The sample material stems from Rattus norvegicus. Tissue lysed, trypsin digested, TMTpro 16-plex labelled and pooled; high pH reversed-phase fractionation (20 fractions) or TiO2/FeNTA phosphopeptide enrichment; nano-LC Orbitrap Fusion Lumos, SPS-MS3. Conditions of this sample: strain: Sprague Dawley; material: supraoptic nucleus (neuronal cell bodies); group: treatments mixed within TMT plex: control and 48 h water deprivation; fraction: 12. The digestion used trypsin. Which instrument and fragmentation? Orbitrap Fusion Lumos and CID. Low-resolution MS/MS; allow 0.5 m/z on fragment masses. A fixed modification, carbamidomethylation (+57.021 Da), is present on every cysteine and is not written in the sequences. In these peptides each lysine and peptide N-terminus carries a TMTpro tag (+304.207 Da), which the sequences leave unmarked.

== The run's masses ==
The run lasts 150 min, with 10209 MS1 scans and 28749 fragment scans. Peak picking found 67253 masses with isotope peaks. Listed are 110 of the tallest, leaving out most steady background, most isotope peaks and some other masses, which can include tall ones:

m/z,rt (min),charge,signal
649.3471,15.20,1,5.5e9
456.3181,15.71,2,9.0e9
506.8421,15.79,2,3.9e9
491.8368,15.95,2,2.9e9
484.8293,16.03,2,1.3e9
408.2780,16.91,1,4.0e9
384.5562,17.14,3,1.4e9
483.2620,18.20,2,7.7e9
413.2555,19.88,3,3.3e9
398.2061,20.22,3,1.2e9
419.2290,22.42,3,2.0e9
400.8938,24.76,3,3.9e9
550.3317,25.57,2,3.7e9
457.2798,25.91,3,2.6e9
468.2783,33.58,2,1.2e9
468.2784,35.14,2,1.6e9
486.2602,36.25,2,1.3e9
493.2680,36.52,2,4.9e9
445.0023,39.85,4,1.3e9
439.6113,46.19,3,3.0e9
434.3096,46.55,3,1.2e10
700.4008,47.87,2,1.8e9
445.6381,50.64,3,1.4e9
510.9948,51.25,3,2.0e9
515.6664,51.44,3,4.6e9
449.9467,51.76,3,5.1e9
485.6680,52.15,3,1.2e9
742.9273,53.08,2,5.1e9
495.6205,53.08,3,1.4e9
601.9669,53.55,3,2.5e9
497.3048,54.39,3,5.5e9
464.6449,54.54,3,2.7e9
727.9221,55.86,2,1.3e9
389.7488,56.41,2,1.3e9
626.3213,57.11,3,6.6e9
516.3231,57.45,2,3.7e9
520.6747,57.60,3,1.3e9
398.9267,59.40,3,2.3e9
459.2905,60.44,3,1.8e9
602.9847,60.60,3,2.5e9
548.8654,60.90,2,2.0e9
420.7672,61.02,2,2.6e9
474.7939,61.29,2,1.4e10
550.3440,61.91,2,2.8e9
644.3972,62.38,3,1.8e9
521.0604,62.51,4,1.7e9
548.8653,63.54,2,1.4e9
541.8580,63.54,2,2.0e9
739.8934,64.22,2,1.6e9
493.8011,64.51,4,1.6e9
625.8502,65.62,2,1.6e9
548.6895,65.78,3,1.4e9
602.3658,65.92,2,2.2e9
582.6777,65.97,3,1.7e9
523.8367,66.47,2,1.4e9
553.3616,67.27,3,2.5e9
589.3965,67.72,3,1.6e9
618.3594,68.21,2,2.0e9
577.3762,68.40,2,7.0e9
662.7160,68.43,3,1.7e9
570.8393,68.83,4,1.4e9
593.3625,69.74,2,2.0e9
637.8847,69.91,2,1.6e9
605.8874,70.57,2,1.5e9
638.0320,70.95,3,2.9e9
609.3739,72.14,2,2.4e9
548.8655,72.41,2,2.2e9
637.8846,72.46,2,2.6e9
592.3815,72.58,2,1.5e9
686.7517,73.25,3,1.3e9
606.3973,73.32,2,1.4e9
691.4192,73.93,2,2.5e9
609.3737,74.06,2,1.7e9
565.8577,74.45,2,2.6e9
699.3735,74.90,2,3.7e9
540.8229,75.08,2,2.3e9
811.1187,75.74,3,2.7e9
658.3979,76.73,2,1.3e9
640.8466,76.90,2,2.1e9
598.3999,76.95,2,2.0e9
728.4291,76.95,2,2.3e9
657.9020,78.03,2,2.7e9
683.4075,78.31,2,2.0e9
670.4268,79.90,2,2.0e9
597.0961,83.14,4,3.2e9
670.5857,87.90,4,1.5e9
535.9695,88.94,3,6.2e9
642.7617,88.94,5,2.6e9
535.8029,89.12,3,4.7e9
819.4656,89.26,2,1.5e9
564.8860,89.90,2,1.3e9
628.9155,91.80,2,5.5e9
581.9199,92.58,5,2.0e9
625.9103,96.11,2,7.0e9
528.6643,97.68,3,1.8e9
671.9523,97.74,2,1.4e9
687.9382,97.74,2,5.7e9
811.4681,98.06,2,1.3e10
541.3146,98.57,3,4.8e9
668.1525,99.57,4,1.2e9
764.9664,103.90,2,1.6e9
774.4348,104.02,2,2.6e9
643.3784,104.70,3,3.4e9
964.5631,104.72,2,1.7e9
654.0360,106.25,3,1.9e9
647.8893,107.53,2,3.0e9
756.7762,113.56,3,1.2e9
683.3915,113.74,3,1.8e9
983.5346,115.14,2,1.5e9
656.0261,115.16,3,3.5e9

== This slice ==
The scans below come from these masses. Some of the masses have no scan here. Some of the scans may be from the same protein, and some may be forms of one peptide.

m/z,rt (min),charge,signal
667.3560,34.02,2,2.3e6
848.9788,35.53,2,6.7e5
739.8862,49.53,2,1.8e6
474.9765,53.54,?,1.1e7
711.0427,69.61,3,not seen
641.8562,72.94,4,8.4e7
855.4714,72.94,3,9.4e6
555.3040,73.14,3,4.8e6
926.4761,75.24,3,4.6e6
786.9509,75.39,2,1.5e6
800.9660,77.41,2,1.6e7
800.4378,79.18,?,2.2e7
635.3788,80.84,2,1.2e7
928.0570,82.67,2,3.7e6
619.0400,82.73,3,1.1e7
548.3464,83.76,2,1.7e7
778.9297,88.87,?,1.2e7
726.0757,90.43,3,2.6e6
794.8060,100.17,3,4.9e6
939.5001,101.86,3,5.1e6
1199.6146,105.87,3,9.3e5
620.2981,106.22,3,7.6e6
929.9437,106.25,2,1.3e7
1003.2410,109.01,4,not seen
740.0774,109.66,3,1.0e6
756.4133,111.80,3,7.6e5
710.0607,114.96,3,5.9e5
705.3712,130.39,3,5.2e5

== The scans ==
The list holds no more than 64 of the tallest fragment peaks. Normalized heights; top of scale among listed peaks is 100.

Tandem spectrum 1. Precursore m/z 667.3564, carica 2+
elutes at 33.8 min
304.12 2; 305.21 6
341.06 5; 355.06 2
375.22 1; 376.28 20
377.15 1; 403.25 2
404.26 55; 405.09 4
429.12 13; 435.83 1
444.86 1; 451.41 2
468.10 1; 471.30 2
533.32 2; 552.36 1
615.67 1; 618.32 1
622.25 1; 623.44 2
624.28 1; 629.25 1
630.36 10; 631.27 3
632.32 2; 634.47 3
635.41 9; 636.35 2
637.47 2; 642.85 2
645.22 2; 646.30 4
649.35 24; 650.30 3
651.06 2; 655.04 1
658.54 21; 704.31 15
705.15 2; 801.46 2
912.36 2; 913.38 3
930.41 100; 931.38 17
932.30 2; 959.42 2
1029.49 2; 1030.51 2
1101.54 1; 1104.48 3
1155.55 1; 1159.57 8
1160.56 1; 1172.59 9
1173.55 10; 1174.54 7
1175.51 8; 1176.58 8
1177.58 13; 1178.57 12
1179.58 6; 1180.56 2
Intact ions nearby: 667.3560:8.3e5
Proposed peptide: VPEGNSAAER (confidence 0.99)
From: 2-oxoglutarate and iron-dependent oxygenase domain-containing protein 3 (Ogfod3, Q5M843)
What each peak is: [(704.31, "y7"), (930.41, "y9"), (404.26, "b1"), (630.36, "b3"), (1030.51, "b8"), (1159.57, "b9"), (429.12, "y4-NH3"), (912.36, "y9-H2O"), (913.38, "y9-NH3"), (376.28, "a1"), (658.54, "prec-H2O^2"), (405.09, "b1 M+1"), (631.27, "b3 M+1"), (705.15, "y7 M+1"), (931.38, "y9 M+1"), (1160.56, "b9 M+1")]

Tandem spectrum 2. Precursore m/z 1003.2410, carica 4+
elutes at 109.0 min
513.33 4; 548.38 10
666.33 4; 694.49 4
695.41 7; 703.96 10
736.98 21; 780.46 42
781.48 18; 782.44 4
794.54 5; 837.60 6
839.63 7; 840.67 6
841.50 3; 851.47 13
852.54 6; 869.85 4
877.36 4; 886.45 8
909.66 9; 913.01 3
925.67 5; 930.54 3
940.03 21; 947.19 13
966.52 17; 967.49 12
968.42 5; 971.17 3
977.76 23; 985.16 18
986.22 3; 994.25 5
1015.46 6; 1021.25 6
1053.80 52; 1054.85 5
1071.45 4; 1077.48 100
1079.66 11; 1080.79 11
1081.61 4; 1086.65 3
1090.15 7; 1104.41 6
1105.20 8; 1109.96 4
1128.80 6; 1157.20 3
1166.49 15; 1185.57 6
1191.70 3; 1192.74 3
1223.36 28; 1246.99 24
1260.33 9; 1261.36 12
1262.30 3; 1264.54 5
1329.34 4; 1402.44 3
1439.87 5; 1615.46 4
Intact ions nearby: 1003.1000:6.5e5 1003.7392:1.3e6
Proposed peptide: EHDKEEEGDGDTLDSDEFCILDAPGLGIAPR selected as M+1 (confidence 0.99)
From: Autophagy related 2A (Atg2a, A0A8I6A310)
What each peak is: [(513.33, "y5"), (780.46, "y8"), (851.47, "y9"), (966.52, "y10"), (1079.66, "y11"), (839.63, "b9^2"), (925.67, "b11^2"), (1090.15, "b14^2"), (1329.34, "b18^2"), (940.03, "b19^3"), (977.76, "b20^3"), (1053.80, "b22^3"), (1615.46, "b23^2"), (1077.48, "b23^3"), (666.33, "y7-NH3"), (1166.49, "y22^2 or b26^3"), (781.48, "y8 M+1"), (852.54, "y9 M+1"), (967.49, "y10 M+1")]

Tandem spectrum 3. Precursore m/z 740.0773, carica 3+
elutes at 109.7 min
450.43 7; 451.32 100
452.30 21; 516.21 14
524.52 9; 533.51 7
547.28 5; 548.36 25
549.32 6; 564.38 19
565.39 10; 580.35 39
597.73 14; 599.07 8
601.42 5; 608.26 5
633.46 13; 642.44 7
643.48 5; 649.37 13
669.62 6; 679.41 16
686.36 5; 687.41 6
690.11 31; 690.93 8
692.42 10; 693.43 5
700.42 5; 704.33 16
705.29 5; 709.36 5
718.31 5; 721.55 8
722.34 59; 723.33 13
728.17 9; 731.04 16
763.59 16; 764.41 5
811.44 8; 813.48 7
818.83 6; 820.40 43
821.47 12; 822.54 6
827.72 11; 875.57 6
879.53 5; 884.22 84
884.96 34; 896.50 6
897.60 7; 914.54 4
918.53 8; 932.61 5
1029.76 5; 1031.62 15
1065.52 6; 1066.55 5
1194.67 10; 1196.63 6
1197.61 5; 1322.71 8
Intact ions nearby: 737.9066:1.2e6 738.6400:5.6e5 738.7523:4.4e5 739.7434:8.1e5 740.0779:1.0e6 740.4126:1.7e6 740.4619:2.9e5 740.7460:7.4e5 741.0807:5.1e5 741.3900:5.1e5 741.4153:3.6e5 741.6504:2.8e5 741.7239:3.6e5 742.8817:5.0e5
Proposed peptide: TMGDVGTVMSLEQIK selected as M+1 (confidence 0.99)
From: WD repeat-containing protein 19 (Wdr19, F1LV01)
What each peak is: [(451.32, "y1"), (564.38, "y2"), (692.42, "y3"), (709.36, "b4"), (1065.52, "b8"), (533.51, "b8^2"), (1196.63, "b9"), (642.44, "b10^2"), (763.59, "b12^2"), (827.72, "b13^2"), (884.22, "b14^2"), (524.52, "b8-H2O^2"), (633.46, "b10-H2O^2"), (690.11, "b11-H2O^2"), (452.30, "y1 M+1"), (565.39, "y2 M+1"), (693.43, "y3 M+1"), (1066.55, "b8 M+1"), (1197.61, "b9 M+1")]

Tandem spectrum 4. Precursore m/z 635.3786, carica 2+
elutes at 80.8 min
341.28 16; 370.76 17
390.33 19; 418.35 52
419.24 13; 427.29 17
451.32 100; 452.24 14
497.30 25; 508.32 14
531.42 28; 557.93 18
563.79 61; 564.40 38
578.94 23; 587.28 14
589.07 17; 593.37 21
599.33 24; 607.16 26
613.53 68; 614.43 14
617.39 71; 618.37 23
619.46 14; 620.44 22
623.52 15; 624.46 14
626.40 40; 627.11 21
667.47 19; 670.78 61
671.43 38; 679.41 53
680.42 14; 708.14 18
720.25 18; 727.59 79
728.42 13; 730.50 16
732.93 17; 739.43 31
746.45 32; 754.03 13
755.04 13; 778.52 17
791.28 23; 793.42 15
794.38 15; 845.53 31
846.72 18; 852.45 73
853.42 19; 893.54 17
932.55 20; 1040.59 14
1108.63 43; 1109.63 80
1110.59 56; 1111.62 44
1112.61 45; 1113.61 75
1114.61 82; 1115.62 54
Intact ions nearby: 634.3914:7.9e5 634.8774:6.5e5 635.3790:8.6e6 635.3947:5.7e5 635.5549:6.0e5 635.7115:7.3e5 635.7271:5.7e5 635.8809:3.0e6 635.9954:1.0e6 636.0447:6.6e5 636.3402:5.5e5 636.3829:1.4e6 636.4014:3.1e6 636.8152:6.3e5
Proposed peptide: ILSQVSYR (confidence 0.90)
From: cGMP-inhibited 3',5'-cyclic phosphodiesterase 3A (Pde3a, Q62865)
What each peak is: [(739.43, "y6"), (852.45, "y7"), (418.35, "b1"), (531.42, "b2"), (746.45, "b4"), (845.53, "b5"), (932.55, "b6"), (390.33, "a1"), (626.40, "prec-H2O^2"), (419.24, "b1 M+1"), (846.72, "b5 M+1"), (853.42, "y7 M+1")]

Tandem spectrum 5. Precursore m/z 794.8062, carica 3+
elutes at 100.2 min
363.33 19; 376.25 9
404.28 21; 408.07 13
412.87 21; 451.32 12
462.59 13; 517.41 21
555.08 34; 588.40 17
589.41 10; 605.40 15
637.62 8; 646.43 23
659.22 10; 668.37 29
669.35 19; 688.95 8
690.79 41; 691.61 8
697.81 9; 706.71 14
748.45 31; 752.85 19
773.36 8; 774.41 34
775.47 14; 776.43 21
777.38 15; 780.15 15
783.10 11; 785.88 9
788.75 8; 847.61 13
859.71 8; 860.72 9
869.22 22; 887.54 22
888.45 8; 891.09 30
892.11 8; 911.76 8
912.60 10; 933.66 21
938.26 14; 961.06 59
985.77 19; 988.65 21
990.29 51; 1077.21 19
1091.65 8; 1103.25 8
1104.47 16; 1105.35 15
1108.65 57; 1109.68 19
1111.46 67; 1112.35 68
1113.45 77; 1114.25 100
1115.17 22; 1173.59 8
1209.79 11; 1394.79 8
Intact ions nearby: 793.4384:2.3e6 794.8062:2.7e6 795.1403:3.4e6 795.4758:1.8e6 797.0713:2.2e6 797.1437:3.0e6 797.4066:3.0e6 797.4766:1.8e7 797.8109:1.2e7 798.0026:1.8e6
Proposed peptide: VLEQLTGQTPVFSKAR (confidence 0.99)
From: Large ribosomal subunit protein uL5 (Rpl11, P62914)
What each peak is: [(912.60, "y5"), (1108.65, "y7"), (555.08, "y7^2"), (1209.79, "y8"), (605.40, "y8^2"), (1394.79, "y10"), (697.81, "y10^2"), (748.45, "y11^2"), (869.22, "y13^2"), (933.66, "y14^2"), (990.29, "y15^2"), (404.28, "b1"), (517.41, "b2"), (646.43, "b3"), (774.41, "b4"), (887.54, "b5"), (988.65, "b6"), (1173.59, "b8"), (1091.65, "y7-NH3"), (688.95, "y10-H2O^2"), (376.25, "a1"), (788.75, "prec-H2O^3"), (775.47, "b4 M+1"), (888.45, "b5 M+1"), (1109.68, "y7 M+1")]

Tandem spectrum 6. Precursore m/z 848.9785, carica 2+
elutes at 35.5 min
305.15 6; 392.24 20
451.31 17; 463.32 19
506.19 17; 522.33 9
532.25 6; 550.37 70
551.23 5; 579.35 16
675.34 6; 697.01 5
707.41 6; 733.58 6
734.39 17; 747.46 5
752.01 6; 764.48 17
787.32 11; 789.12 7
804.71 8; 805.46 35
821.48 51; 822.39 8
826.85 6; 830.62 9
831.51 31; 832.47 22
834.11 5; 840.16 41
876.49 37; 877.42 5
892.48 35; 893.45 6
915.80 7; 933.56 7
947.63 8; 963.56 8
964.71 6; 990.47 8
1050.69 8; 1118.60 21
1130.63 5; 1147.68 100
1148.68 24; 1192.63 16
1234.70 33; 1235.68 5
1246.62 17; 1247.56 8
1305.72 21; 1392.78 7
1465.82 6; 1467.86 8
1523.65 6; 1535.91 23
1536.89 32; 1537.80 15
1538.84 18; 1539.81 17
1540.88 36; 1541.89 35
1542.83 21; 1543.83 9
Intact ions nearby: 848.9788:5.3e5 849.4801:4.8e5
Proposed peptide: SASPSAAGGQQK (confidence 0.99)
From: Zinc finger protein 800 (Zfp800, A0A0G2JY61)
What each peak is: [(451.31, "y1"), (579.35, "y2"), (707.41, "y3"), (764.48, "y4"), (821.48, "y5"), (892.48, "y6"), (963.56, "y7"), (1050.69, "y8"), (1147.68, "y9"), (1234.70, "y10"), (1305.72, "y11"), (392.24, "b1"), (463.32, "b2"), (550.37, "b3"), (734.39, "b5"), (805.46, "b6"), (876.49, "b7"), (933.56, "b8"), (990.47, "b9"), (1118.60, "b10"), (1246.62, "b11"), (747.46, "y4-NH3"), (1130.63, "y9-NH3"), (532.25, "b3-H2O"), (522.33, "a3"), (840.16, "prec-H2O^2"), (551.23, "b3 M+1"), (822.39, "y5 M+1"), (877.42, "b7 M+1"), (893.45, "y6 M+1"), (964.71, "y7 M+1"), (1148.68, "y9 M+1"), (1235.68, "y10 M+1"), (1247.56, "b11 M+1")]

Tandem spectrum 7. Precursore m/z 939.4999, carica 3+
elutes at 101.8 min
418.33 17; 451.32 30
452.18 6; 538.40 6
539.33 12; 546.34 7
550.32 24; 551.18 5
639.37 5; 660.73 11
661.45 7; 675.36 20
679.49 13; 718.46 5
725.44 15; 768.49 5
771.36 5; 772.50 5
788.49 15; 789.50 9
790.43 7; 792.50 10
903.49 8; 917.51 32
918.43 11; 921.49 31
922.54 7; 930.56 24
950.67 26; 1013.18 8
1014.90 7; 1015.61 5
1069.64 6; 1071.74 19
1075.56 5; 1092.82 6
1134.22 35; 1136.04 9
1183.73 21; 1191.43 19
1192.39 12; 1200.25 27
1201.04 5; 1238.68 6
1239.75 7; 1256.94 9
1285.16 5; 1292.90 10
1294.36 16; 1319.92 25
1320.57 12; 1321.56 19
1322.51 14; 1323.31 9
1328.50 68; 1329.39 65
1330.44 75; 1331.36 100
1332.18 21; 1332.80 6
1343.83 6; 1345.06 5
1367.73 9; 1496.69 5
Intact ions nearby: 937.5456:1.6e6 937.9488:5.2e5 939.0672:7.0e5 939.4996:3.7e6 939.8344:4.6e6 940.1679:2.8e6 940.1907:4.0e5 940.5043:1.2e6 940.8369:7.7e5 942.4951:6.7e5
Proposed peptide: LQELEGTYEENERELEVK (confidence 0.99)
From: Laminin subunit beta-2 (Lamb2, P15800)
What each peak is: [(451.32, "y1"), (550.32, "y2"), (679.49, "y3"), (792.50, "y4"), (921.49, "y5"), (539.33, "y6^2"), (725.44, "y9^2"), (950.67, "y13^2"), (1014.90, "y14^2"), (1071.74, "y15^2"), (1136.04, "y16^2"), (1200.25, "y17^2"), (418.33, "b1"), (546.34, "b2"), (675.36, "b3"), (788.49, "b4"), (917.51, "b5"), (1075.56, "b7"), (1238.68, "b8"), (1367.73, "b9"), (1496.69, "b10"), (1013.18, "b14^2"), (1069.64, "b15^2"), (1134.22, "b16^2"), (1183.73, "b17^2"), (661.45, "y3-H2O"), (903.49, "y5-H2O"), (771.36, "b4-NH3"), (452.18, "y1 M+1"), (551.18, "y2 M+1"), (789.50, "b4 M+1"), (918.43, "b5 M+1"), (922.54, "y5 M+1")]

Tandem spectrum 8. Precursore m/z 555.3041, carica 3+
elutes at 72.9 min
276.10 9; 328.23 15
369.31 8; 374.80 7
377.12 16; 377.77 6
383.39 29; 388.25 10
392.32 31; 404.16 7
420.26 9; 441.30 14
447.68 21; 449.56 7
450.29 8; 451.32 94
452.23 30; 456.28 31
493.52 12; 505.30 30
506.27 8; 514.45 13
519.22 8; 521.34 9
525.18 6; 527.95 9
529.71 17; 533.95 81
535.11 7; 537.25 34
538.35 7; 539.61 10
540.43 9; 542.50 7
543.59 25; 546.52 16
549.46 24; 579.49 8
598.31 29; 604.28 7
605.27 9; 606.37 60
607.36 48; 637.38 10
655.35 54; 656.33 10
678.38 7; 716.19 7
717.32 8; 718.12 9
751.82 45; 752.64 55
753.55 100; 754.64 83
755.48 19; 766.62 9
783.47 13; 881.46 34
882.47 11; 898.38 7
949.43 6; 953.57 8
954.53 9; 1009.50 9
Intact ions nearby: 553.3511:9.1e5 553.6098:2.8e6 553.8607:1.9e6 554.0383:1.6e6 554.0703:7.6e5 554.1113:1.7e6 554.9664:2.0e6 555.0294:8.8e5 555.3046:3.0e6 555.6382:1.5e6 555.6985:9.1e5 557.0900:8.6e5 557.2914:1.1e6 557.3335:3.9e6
Proposed peptide: N[Deamidated]SVFQQGM[Oxidation]K (confidence 0.98)
From: Sodium/potassium-transporting ATPase subunit alpha-3 (Atp1a3, P06687) (or a close relative)
What each peak is: [(451.32, "y1"), (598.31, "y2"), (655.35, "y3"), (328.23, "y3^2"), (783.47, "y4"), (456.28, "y5^2"), (529.71, "y6^2"), (579.49, "y7^2"), (420.26, "b1"), (606.37, "b3"), (753.55, "b4"), (377.12, "b4^2"), (881.46, "b5"), (441.30, "b5^2"), (1009.50, "b6"), (505.30, "b6^2"), (533.95, "b7^2"), (637.38, "y3-H2O"), (392.32, "y4^2 or a1"), (549.46, "prec-H2O^3"), (452.23, "y1 M+1"), (656.33, "y3 M+1"), (882.47, "b5 M+1")]

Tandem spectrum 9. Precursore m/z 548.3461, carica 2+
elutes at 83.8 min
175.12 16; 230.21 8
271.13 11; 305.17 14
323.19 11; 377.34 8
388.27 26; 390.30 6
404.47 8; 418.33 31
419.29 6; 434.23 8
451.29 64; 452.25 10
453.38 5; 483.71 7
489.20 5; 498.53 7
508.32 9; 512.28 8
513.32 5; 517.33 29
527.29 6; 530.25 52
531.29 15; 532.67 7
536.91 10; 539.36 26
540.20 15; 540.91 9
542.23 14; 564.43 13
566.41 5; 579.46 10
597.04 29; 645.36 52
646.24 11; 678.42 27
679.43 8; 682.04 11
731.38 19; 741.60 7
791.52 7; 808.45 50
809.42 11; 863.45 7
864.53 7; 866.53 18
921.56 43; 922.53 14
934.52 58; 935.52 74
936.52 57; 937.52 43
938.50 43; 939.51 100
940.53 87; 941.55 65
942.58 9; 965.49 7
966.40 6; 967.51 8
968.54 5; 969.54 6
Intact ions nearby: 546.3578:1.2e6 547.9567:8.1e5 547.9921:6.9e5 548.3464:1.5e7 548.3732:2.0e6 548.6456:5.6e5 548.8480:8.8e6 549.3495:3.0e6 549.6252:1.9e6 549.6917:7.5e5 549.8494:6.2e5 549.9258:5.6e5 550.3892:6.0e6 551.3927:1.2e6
Proposed peptide: none found

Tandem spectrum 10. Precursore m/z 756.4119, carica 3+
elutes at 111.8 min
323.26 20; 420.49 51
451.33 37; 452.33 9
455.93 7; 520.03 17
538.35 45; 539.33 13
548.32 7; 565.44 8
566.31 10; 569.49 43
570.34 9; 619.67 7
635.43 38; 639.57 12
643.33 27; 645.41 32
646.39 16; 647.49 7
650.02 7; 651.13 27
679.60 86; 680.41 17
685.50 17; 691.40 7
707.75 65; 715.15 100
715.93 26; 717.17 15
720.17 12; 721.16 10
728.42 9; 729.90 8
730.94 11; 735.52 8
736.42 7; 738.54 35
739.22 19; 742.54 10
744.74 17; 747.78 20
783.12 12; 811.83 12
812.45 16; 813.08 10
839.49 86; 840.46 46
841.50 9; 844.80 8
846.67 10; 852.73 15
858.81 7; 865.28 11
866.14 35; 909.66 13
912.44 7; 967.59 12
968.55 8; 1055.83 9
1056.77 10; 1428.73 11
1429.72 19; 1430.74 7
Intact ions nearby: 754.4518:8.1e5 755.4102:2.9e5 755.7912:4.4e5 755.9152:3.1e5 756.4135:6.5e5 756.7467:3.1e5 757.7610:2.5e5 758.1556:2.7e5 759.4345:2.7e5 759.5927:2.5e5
Proposed peptide: DEGTAFLVYGAPGFSK (confidence 0.99)
From: Carboxylic ester hydrolase (Bche, A0A8J8XQI9)
What each peak is: [(451.33, "y1"), (538.35, "y2"), (685.50, "y3"), (742.54, "y4"), (839.49, "y5"), (420.49, "y5^2"), (455.93, "y6^2"), (967.59, "y7"), (566.31, "y8^2"), (569.49, "b8^2"), (651.13, "b9^2"), (679.60, "b10^2"), (1428.73, "b11"), (715.15, "b11^2"), (783.12, "b13-H2O^2"), (452.33, "y1 M+1"), (539.33, "y2 M+1"), (840.46, "y5 M+1"), (968.55, "y7 M+1")]

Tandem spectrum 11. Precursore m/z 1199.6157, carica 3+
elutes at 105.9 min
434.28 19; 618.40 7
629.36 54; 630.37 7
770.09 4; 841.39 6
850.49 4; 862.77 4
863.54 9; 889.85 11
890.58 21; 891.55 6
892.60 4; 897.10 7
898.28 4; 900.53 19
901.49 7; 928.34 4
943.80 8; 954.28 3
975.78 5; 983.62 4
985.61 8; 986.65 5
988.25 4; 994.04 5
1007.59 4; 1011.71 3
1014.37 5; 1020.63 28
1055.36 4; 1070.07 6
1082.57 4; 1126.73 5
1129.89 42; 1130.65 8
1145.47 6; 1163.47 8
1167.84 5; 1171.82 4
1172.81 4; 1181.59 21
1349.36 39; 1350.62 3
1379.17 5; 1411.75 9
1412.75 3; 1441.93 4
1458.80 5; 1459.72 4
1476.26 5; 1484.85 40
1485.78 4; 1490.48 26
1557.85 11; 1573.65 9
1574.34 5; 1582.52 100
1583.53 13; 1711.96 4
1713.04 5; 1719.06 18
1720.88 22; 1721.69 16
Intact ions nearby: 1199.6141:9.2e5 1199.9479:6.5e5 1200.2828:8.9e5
Proposed peptide: EPSPGQPSNFIVPFQEQVWQRPDGQPATR (confidence 0.90)
From: Basement membrane-specific heparan sulfate proteoglycan core protein (Hspg2, A0A8I6ASH2)
What each peak is: [(629.36, "y6"), (841.39, "y8"), (770.09, "y13^2"), (1020.63, "y17^2"), (1070.07, "y18^2"), (1126.73, "y19^2"), (1349.36, "y23^2"), (1490.48, "y26^2"), (1582.52, "y28^2"), (434.28, "b1"), (618.40, "b3"), (900.53, "b6"), (1458.80, "b11"), (1557.85, "b12"), (1484.85, "b23^2"), (1711.96, "b28^2"), (1181.59, "b9-NH3"), (889.85, "y15-H2O^2 or y15-NH3^2"), (1573.65, "y28-H2O^2 or y28-NH3^2"), (630.37, "y6 M+1"), (1459.72, "b11 M+1")]

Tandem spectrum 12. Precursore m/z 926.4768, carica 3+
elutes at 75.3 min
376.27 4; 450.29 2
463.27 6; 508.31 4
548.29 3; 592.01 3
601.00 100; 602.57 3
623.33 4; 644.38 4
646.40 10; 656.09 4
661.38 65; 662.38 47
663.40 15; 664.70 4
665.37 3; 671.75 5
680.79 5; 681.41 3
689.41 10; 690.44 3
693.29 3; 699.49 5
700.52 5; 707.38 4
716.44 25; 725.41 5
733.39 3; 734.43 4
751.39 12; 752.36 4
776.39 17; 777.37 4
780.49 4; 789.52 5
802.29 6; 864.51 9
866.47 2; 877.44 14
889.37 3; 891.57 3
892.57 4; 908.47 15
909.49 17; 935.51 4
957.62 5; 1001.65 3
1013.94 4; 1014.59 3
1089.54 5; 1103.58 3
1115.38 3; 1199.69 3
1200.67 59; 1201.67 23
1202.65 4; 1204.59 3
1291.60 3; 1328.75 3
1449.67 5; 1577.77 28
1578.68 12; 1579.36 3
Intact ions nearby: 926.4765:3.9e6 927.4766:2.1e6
Proposed peptide: ASPESPSEDSSAQPPAAIQDGK (confidence 0.99)
From: Cordon-bleu WH2 repeat protein-like 1 (Cobll1, A0A8I5ZL13)
What each peak is: [(508.31, "y2"), (623.33, "y3"), (751.39, "y4"), (864.51, "y5"), (935.51, "y6"), (1103.58, "y8"), (1200.67, "y9"), (601.00, "y9^2"), (1328.75, "y10"), (909.49, "y15^2"), (1001.65, "y17^2"), (376.27, "b1"), (463.27, "b2"), (689.41, "b4"), (776.39, "b5"), (1089.54, "b8"), (1204.59, "b9"), (1291.60, "b10"), (646.40, "b10^2"), (1449.67, "b12"), (725.41, "b12^2"), (1577.77, "b13"), (789.52, "b13^2"), (957.62, "b17^2"), (733.39, "y4-H2O"), (734.43, "y4-NH3"), (680.79, "b11-H2O^2"), (716.44, "b12-H2O^2"), (780.49, "b13-H2O^2"), (877.44, "b15-H2O^2"), (661.38, "a4"), (690.44, "b4 M+1"), (752.36, "y4 M+1"), (777.37, "b5 M+1"), (1578.68, "b13 M+1")]

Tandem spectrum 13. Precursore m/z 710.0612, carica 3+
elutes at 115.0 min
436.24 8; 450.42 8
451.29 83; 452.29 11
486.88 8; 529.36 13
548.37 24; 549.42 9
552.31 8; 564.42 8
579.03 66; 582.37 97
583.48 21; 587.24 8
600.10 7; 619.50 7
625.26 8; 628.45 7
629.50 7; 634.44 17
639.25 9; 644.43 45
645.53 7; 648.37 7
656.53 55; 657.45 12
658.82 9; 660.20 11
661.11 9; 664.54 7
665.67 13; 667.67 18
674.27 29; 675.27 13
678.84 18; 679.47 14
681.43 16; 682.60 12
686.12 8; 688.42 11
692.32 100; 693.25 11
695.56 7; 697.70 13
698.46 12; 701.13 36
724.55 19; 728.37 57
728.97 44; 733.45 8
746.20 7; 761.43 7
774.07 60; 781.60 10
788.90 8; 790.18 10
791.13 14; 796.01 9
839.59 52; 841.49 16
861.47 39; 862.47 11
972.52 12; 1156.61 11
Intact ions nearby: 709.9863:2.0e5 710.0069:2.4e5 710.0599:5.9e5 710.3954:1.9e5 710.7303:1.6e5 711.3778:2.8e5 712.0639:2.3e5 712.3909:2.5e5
Proposed peptide: MPSLQPVVMCVMK (confidence 0.99)
From: Negative elongation factor complex member B (Nelfb, D4ACV0)
What each peak is: [(451.29, "y1"), (582.37, "y2"), (681.43, "y3"), (841.49, "y4"), (972.52, "y5"), (486.88, "y5^2"), (634.44, "y8^2"), (436.24, "b1"), (733.45, "b4"), (861.47, "b5"), (529.36, "b7^2"), (1156.61, "b8"), (579.03, "b8^2"), (644.43, "b9^2"), (724.55, "b10^2"), (774.07, "b11^2"), (839.59, "b12^2"), (564.42, "y2-H2O"), (452.29, "y1 M+1"), (583.48, "y2 M+1"), (862.47, "b5 M+1")]

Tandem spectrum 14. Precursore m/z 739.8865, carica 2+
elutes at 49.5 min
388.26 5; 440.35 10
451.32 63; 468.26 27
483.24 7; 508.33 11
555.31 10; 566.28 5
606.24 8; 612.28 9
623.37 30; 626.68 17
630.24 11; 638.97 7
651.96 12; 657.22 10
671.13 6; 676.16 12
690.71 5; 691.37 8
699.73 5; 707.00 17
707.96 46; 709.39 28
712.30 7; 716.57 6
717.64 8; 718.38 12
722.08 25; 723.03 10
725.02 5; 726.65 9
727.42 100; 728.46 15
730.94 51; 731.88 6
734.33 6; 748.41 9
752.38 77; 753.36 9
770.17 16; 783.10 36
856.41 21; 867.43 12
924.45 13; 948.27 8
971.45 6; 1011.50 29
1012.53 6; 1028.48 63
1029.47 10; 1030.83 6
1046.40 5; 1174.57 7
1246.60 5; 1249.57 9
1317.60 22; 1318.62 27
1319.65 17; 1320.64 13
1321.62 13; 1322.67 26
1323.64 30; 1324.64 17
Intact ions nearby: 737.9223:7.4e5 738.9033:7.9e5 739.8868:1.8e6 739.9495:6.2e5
Proposed peptide: YSGN[Deamidated]EGDK (confidence 0.99)
From: Protein S100-A4 (S100a4, P05942)
What each peak is: [(451.32, "y1"), (566.28, "y2"), (623.37, "y3"), (752.38, "y4"), (867.43, "y5"), (924.45, "y6"), (1011.50, "y7"), (468.26, "b1"), (555.31, "b2"), (612.28, "b3"), (727.42, "b4"), (856.41, "b5"), (1028.48, "b7"), (734.33, "y4-H2O"), (709.39, "b4-H2O"), (440.35, "a1"), (730.94, "prec-H2O^2"), (728.46, "b4 M+1"), (753.36, "y4 M+1"), (1012.53, "y7 M+1"), (1029.47, "b7 M+1")]

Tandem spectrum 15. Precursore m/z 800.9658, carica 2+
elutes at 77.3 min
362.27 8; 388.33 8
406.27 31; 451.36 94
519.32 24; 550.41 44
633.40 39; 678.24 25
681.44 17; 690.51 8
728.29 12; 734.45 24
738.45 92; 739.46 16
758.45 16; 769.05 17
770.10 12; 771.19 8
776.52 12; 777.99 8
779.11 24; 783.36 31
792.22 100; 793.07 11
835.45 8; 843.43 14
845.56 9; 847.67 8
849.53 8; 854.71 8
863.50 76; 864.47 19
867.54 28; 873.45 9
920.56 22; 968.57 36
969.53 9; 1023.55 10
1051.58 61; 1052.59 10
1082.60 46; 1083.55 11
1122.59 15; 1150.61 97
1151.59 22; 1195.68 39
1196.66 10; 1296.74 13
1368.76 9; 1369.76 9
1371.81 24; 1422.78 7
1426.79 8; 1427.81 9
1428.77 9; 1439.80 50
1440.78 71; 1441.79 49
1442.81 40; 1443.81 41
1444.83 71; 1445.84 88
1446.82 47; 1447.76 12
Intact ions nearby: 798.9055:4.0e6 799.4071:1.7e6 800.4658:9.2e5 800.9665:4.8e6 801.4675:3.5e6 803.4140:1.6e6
Proposed peptide: TLNTEGMVK (confidence 0.99)
From: Coagulation factor XIII A chain (F13a1, O08619)
What each peak is: [(451.36, "y1"), (550.41, "y2"), (681.44, "y3"), (738.45, "y4"), (867.54, "y5"), (968.57, "y6"), (1082.60, "y7"), (1195.68, "y8"), (406.27, "b1"), (519.32, "b2"), (633.40, "b3"), (734.45, "b4"), (863.50, "b5"), (920.56, "b6"), (1051.58, "b7"), (1150.61, "b8"), (849.53, "y5-H2O"), (845.56, "b5-H2O"), (1023.55, "a7"), (1122.59, "a8"), (792.22, "prec-H2O^2"), (739.46, "y4 M+1"), (864.47, "b5 M+1"), (969.53, "y6 M+1"), (1052.59, "b7 M+1"), (1083.55, "y7 M+1"), (1151.59, "b8 M+1"), (1196.66, "y8 M+1")]

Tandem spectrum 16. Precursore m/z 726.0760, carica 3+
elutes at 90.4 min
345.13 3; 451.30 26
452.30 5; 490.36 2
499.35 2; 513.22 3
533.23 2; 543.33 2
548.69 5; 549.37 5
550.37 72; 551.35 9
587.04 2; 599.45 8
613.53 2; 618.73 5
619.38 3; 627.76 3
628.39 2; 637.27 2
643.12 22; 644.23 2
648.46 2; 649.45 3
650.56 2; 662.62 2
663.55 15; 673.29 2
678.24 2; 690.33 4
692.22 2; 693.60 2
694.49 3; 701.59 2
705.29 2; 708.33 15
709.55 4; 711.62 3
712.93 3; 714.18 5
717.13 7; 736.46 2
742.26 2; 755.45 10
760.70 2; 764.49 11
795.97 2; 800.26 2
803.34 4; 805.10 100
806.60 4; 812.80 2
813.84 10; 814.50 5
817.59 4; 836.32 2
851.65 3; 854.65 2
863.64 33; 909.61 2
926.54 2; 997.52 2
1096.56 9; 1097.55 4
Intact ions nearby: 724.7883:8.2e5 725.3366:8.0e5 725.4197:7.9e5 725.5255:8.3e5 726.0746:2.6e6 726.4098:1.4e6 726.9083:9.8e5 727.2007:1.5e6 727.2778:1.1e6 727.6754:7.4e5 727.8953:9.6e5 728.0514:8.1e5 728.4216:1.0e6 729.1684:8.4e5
Proposed peptide: SSGNYLAVTGADSVVK (confidence 0.99)
From: WD repeat-containing protein 19 (Wdr19, F1LV01)
What each peak is: [(451.30, "y1"), (550.37, "y2"), (649.45, "y3"), (851.65, "y5"), (926.54, "b6"), (1096.56, "b8"), (599.45, "b9^2"), (663.55, "b11^2"), (813.84, "b14^2"), (863.64, "b15^2"), (805.10, "b14-H2O^2"), (452.30, "y1 M+1"), (551.35, "y2 M+1"), (650.56, "y3 M+1"), (1097.55, "b8 M+1")]

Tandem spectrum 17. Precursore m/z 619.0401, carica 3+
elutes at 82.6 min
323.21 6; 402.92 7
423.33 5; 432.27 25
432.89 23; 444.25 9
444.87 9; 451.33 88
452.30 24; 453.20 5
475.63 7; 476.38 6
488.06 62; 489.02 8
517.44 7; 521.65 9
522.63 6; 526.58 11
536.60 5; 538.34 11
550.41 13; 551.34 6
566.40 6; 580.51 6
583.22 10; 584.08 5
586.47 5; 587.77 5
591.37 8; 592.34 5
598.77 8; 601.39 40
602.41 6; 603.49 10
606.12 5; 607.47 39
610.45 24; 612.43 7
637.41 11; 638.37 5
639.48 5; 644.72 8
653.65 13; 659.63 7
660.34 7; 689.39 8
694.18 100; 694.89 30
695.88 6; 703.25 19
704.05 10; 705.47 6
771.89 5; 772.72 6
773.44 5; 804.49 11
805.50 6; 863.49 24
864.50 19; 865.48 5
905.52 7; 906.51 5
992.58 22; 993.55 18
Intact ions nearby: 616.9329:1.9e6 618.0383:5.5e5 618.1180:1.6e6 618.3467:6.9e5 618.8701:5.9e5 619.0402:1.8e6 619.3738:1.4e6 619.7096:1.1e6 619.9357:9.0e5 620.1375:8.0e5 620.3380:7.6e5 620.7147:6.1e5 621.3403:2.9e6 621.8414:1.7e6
Proposed peptide: TSVIVTSPESVK (confidence 0.99)
From: Cytochrome P450, family 46, subfamily a, polypeptide 1 (Cyp46a1, A0ABK0LFA2)
What each peak is: [(451.33, "y1"), (550.41, "y2"), (637.41, "y3"), (863.49, "y5"), (432.27, "y5^2"), (526.58, "y7^2"), (705.47, "b4"), (804.49, "b5"), (905.52, "b6"), (992.58, "b7"), (653.65, "b10^2"), (703.25, "b11^2"), (444.25, "b6-H2O^2"), (488.06, "b7-H2O^2"), (694.18, "b11-H2O^2"), (452.30, "y1 M+1"), (551.34, "y2 M+1"), (638.37, "y3 M+1"), (805.50, "b5 M+1"), (906.51, "b6 M+1"), (993.55, "b7 M+1")]

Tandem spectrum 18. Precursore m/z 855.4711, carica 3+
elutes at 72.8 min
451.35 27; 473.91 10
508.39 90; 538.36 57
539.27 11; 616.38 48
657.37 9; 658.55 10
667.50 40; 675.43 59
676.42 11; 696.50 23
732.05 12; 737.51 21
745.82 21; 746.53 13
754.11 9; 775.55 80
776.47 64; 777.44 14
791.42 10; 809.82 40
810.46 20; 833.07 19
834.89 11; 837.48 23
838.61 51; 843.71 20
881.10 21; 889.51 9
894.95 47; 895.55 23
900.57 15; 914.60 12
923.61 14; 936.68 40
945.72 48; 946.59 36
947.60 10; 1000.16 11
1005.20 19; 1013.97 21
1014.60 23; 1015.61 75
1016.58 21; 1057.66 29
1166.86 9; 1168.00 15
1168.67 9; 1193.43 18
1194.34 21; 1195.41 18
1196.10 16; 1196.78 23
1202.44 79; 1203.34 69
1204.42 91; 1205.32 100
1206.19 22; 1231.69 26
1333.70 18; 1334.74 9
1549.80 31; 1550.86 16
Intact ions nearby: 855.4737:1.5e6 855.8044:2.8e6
Proposed peptide: KYN[Deamidated]TDCVQGLTHSK (confidence 0.99)
From: Sodium/potassium-transporting ATPase subunit alpha-3 (Atp1a3, P06687)
What each peak is: [(451.35, "y1"), (538.36, "y2"), (675.43, "y3"), (776.47, "y4"), (889.51, "y5"), (946.59, "y6"), (473.91, "y6^2"), (1333.70, "y9"), (667.50, "y9^2"), (1549.80, "y11"), (775.55, "y11^2"), (833.07, "y12^2"), (914.60, "y13^2"), (737.51, "b1"), (900.57, "b2"), (1015.61, "b3"), (508.39, "b3^2"), (1231.69, "b5"), (616.38, "b5^2"), (696.50, "b6^2"), (745.82, "b7^2"), (809.82, "b8^2"), (838.61, "b9^2"), (894.95, "b10^2"), (945.72, "b11^2"), (1013.97, "b12^2"), (1057.66, "b13^2"), (657.37, "y3-H2O"), (936.68, "b11-H2O^2"), (1005.20, "b12-H2O^2"), (539.27, "y2 M+1"), (676.42, "y3 M+1"), (777.44, "y4 M+1"), (947.60, "y6 M+1"), (1016.58, "b3 M+1"), (1334.74, "y9 M+1"), (1550.86, "y11 M+1")]

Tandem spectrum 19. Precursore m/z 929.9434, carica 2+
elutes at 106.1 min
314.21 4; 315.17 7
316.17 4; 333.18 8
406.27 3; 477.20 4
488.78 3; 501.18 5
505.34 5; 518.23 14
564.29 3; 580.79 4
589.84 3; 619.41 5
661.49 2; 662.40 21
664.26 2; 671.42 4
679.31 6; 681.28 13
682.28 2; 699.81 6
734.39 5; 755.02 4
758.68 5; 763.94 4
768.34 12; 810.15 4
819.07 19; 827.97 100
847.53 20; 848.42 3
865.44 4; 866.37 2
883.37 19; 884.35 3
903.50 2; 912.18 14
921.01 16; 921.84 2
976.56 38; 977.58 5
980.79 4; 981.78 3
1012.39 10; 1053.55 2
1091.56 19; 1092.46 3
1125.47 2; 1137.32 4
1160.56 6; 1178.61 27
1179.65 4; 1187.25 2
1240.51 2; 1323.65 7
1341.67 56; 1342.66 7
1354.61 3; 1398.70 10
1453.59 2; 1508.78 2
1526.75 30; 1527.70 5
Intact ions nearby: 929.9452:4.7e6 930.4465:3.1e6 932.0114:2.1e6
Proposed peptide: TVNDLEDSYGQQW (confidence 0.99)
From: Sodium/potassium-transporting ATPase subunit alpha-3 (Atp1a3, P06687)
What each peak is: [(333.18, "y2"), (518.23, "y4"), (681.28, "y5"), (768.34, "y6"), (883.37, "y7"), (1012.39, "y8"), (1125.47, "y9"), (1240.51, "y10"), (1354.61, "y11"), (1453.59, "y12"), (406.27, "b1"), (505.34, "b2"), (619.41, "b3"), (734.39, "b4"), (847.53, "b5"), (976.56, "b6"), (1091.56, "b7"), (1178.61, "b8"), (1341.67, "b9"), (1398.70, "b10"), (1526.75, "b11"), (315.17, "y2-H2O"), (501.18, "y4-NH3"), (664.26, "y5-NH3"), (865.44, "y7-H2O"), (1160.56, "b8-H2O"), (1323.65, "b9-H2O"), (1508.78, "b11-H2O"), (921.01, "prec-H2O^2"), (682.28, "y5 M+1"), (848.42, "b5 M+1"), (884.35, "y7 M+1"), (977.58, "b6 M+1"), (1092.46, "b7 M+1"), (1179.65, "b8 M+1"), (1342.66, "b9 M+1"), (1527.70, "b11 M+1")]

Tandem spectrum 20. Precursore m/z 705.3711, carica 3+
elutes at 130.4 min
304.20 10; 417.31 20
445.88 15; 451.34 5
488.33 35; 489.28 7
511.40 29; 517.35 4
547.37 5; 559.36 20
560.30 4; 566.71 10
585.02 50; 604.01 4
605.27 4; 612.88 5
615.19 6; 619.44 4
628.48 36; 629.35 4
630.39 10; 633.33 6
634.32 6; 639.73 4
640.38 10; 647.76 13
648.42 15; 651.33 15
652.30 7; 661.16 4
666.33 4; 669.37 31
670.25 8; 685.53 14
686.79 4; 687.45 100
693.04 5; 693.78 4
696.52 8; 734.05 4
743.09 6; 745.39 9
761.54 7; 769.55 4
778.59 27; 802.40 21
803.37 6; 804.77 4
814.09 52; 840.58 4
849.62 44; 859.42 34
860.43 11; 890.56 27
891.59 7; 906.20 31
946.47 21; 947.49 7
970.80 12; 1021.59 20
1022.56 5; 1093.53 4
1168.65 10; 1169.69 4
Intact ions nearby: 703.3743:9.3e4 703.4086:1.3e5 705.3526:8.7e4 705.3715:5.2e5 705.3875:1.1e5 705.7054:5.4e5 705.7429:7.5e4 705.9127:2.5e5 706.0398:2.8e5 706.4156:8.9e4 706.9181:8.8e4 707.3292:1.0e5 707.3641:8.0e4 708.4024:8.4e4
Proposed peptide: VLMLEMFSGGDAAALER (confidence 0.99)
From: Laminin subunit beta-2 (Lamb2, P15800)
What each peak is: [(304.20, "y2"), (417.31, "y3"), (488.33, "y4"), (559.36, "y5"), (630.39, "y6"), (745.39, "y7"), (802.40, "y8"), (859.42, "y9"), (946.47, "y10"), (1093.53, "y11"), (547.37, "y11^2"), (612.88, "y12^2"), (517.35, "b2"), (648.42, "b3"), (761.54, "b4"), (890.56, "b5"), (445.88, "b5^2"), (1021.59, "b6"), (511.40, "b6^2"), (1168.65, "b7"), (585.02, "b7^2"), (628.48, "b8^2"), (685.53, "b10^2"), (743.09, "b11^2"), (778.59, "b12^2"), (814.09, "b13^2"), (849.62, "b14^2"), (906.20, "b15^2"), (970.80, "b16^2"), (619.44, "b8-H2O^2"), (647.76, "b9-H2O^2"), (769.55, "b12-H2O^2"), (840.58, "b14-H2O^2"), (489.28, "y4 M+1"), (560.30, "y5 M+1"), (803.37, "y8 M+1"), (860.43, "y9 M+1"), (891.59, "b5 M+1"), (947.49, "y10 M+1"), (1022.56, "b6 M+1"), (1169.69, "b7 M+1")]

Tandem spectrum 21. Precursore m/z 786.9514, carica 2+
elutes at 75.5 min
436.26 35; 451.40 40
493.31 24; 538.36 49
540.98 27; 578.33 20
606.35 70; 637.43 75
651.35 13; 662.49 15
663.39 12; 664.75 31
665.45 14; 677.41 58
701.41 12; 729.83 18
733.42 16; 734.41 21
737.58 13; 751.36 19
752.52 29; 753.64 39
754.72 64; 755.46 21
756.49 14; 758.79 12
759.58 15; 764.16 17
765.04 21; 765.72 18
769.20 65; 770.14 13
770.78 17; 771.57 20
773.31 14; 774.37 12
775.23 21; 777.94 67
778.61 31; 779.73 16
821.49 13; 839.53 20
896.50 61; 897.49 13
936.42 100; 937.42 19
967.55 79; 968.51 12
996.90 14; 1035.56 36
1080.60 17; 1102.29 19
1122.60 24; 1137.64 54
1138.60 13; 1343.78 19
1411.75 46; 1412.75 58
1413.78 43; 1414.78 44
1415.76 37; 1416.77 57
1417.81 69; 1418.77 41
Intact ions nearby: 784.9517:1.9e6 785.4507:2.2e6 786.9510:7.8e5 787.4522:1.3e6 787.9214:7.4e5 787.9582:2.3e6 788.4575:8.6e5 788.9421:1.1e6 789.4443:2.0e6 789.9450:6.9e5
Proposed peptide: MGIAGSDVSK (confidence 0.99)
From: Sodium/potassium-transporting ATPase subunit alpha-3 (Atp1a3, P06687)
What each peak is: [(451.40, "y1"), (538.36, "y2"), (637.43, "y3"), (752.52, "y4"), (839.53, "y5"), (896.50, "y6"), (967.55, "y7"), (1080.60, "y8"), (540.98, "y8^2"), (1137.64, "y9"), (436.26, "b1"), (493.31, "b2"), (606.35, "b3"), (677.41, "b4"), (734.41, "b5"), (821.49, "b6"), (936.42, "b7"), (1035.56, "b8"), (1122.60, "b9"), (578.33, "a3"), (777.94, "prec-H2O^2"), (897.49, "y6 M+1"), (937.42, "b7 M+1"), (968.51, "y7 M+1"), (1138.60, "y9 M+1")]

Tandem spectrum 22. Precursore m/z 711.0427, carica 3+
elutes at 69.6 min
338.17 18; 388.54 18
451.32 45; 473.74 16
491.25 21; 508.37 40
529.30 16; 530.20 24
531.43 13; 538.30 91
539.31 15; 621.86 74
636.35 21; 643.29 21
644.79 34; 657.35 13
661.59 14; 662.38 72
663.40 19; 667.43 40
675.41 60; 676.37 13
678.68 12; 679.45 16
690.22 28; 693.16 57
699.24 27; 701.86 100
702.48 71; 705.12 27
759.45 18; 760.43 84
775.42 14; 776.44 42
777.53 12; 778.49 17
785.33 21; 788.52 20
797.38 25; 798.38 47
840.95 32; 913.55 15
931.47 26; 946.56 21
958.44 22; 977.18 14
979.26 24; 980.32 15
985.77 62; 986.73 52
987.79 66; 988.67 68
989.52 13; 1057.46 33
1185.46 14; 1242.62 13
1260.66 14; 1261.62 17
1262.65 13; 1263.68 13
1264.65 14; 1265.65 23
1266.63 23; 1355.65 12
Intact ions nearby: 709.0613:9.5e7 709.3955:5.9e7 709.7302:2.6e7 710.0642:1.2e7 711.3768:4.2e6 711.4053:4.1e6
Against scan 18, the neutral mass is about 433.29 Da lighter. The peaks in common include that scan's y1, y2, y3, y4, y6, y6^2, y9^2 and y11^2. Moved by the same mass, divided by the ion's charge: scan 18's b5 to 798.38 (b4 here), b9^2 to 621.86 (b8^2 here), b12^2 to 797.38 (b11^2 here), b13^2 to 840.95 (b12^2 here).
Proposed peptide: YNTDCVQGLTHSK (confidence 0.99)
From: Sodium/potassium-transporting ATPase subunit alpha-3 (Atp1a3, P06687)
What each peak is: [(451.32, "y1"), (538.30, "y2"), (675.41, "y3"), (338.17, "y3^2"), (776.44, "y4"), (946.56, "y6"), (473.74, "y6^2"), (667.43, "y9^2"), (775.42, "y11^2"), (798.38, "b4"), (958.44, "b5"), (1057.46, "b6"), (1185.46, "b7"), (1242.62, "b8"), (621.86, "b8^2"), (1355.65, "b9"), (797.38, "b11^2"), (840.95, "b12^2"), (657.35, "y3-H2O"), (759.45, "y4-NH3"), (788.52, "b11-H2O^2"), (705.12, "prec-H2O^3"), (539.31, "y2 M+1"), (676.37, "y3 M+1"), (777.53, "y4 M+1")]

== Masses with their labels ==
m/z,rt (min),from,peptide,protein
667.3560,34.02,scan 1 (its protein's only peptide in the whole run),VPEGNSAAER,Ogfod3 (rests on one peptide)
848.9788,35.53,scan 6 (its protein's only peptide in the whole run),SASPSAAGGQQK,Zfp800 (rests on one peptide)
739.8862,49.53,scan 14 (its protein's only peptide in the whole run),YSGN[Deamidated]EGDK,S100a4 (rests on one peptide)
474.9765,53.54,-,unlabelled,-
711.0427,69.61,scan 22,YNTDCVQGLTHSK,Atp1a3
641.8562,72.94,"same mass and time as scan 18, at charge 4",KYN[Deamidated]TDCVQGLTHSK,Atp1a3
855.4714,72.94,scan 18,KYN[Deamidated]TDCVQGLTHSK,Atp1a3
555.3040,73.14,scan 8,N[Deamidated]SVFQQGM[Oxidation]K,Atp1a3 (or a close relative)
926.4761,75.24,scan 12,ASPESPSEDSSAQPPAAIQDGK,Cobll1
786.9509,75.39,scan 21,MGIAGSDVSK,Atp1a3
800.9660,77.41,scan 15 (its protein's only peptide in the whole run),TLNTEGMVK,F13a1 (rests on one peptide)
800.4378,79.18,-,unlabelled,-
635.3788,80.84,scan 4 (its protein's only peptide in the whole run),ILSQVSYR,Pde3a (rests on one peptide)
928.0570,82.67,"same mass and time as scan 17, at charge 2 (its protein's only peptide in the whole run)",TSVIVTSPESVK,Cyp46a1 (rests on one peptide)
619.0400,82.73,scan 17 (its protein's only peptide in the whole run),TSVIVTSPESVK,Cyp46a1 (rests on one peptide)
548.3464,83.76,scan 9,unlabelled,-
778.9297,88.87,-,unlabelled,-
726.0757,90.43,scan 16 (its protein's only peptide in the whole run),SSGNYLAVTGADSVVK,Wdr19 (rests on one peptide)
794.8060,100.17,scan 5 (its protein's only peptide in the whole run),VLEQLTGQTPVFSKAR,Rpl11 (rests on one peptide)
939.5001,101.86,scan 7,LQELEGTYEENERELEVK,Lamb2
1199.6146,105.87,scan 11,EPSPGQPSNFIVPFQEQVWQRPDGQPATR,Hspg2
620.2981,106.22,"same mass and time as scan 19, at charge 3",TVNDLEDSYGQQW,Atp1a3
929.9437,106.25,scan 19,TVNDLEDSYGQQW,Atp1a3
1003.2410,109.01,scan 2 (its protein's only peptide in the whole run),EHDKEEEGDGDTLDSDEFCILDAPGLGIAPR selected as M+1,Atg2a (rests on one peptide)
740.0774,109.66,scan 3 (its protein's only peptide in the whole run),TMGDVGTVMSLEQIK selected as M+1,Wdr19 (rests on one peptide)
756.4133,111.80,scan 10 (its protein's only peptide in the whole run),DEGTAFLVYGAPGFSK,Bche (rests on one peptide)
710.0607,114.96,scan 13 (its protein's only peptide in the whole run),MPSLQPVVMCVMK,Nelfb (rests on one peptide)
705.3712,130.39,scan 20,VLMLEMFSGGDAAALER,Lamb2

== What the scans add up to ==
- Scans 3 and 16: 2 peptides of WD repeat-containing protein 19 (Wdr19, F1LV01). These scans cover residues 24-39 and 700-714 of its 1341 residues.
- Scans 7 and 20: 2 peptides of Laminin subunit beta-2 (Lamb2, P15800). These scans cover residues 727-743 and 1755-1772 of its 1801 residues.
- Scans 8, 18, 19, 21 and 22: 5 peptides of Sodium/potassium-transporting ATPase subunit alpha-3 (Atp1a3, P06687). These scans cover residues 44-57, 724-733, 884-896 and 932-940 of its 1013 residues. 1 of the peptides could also come from a close relative.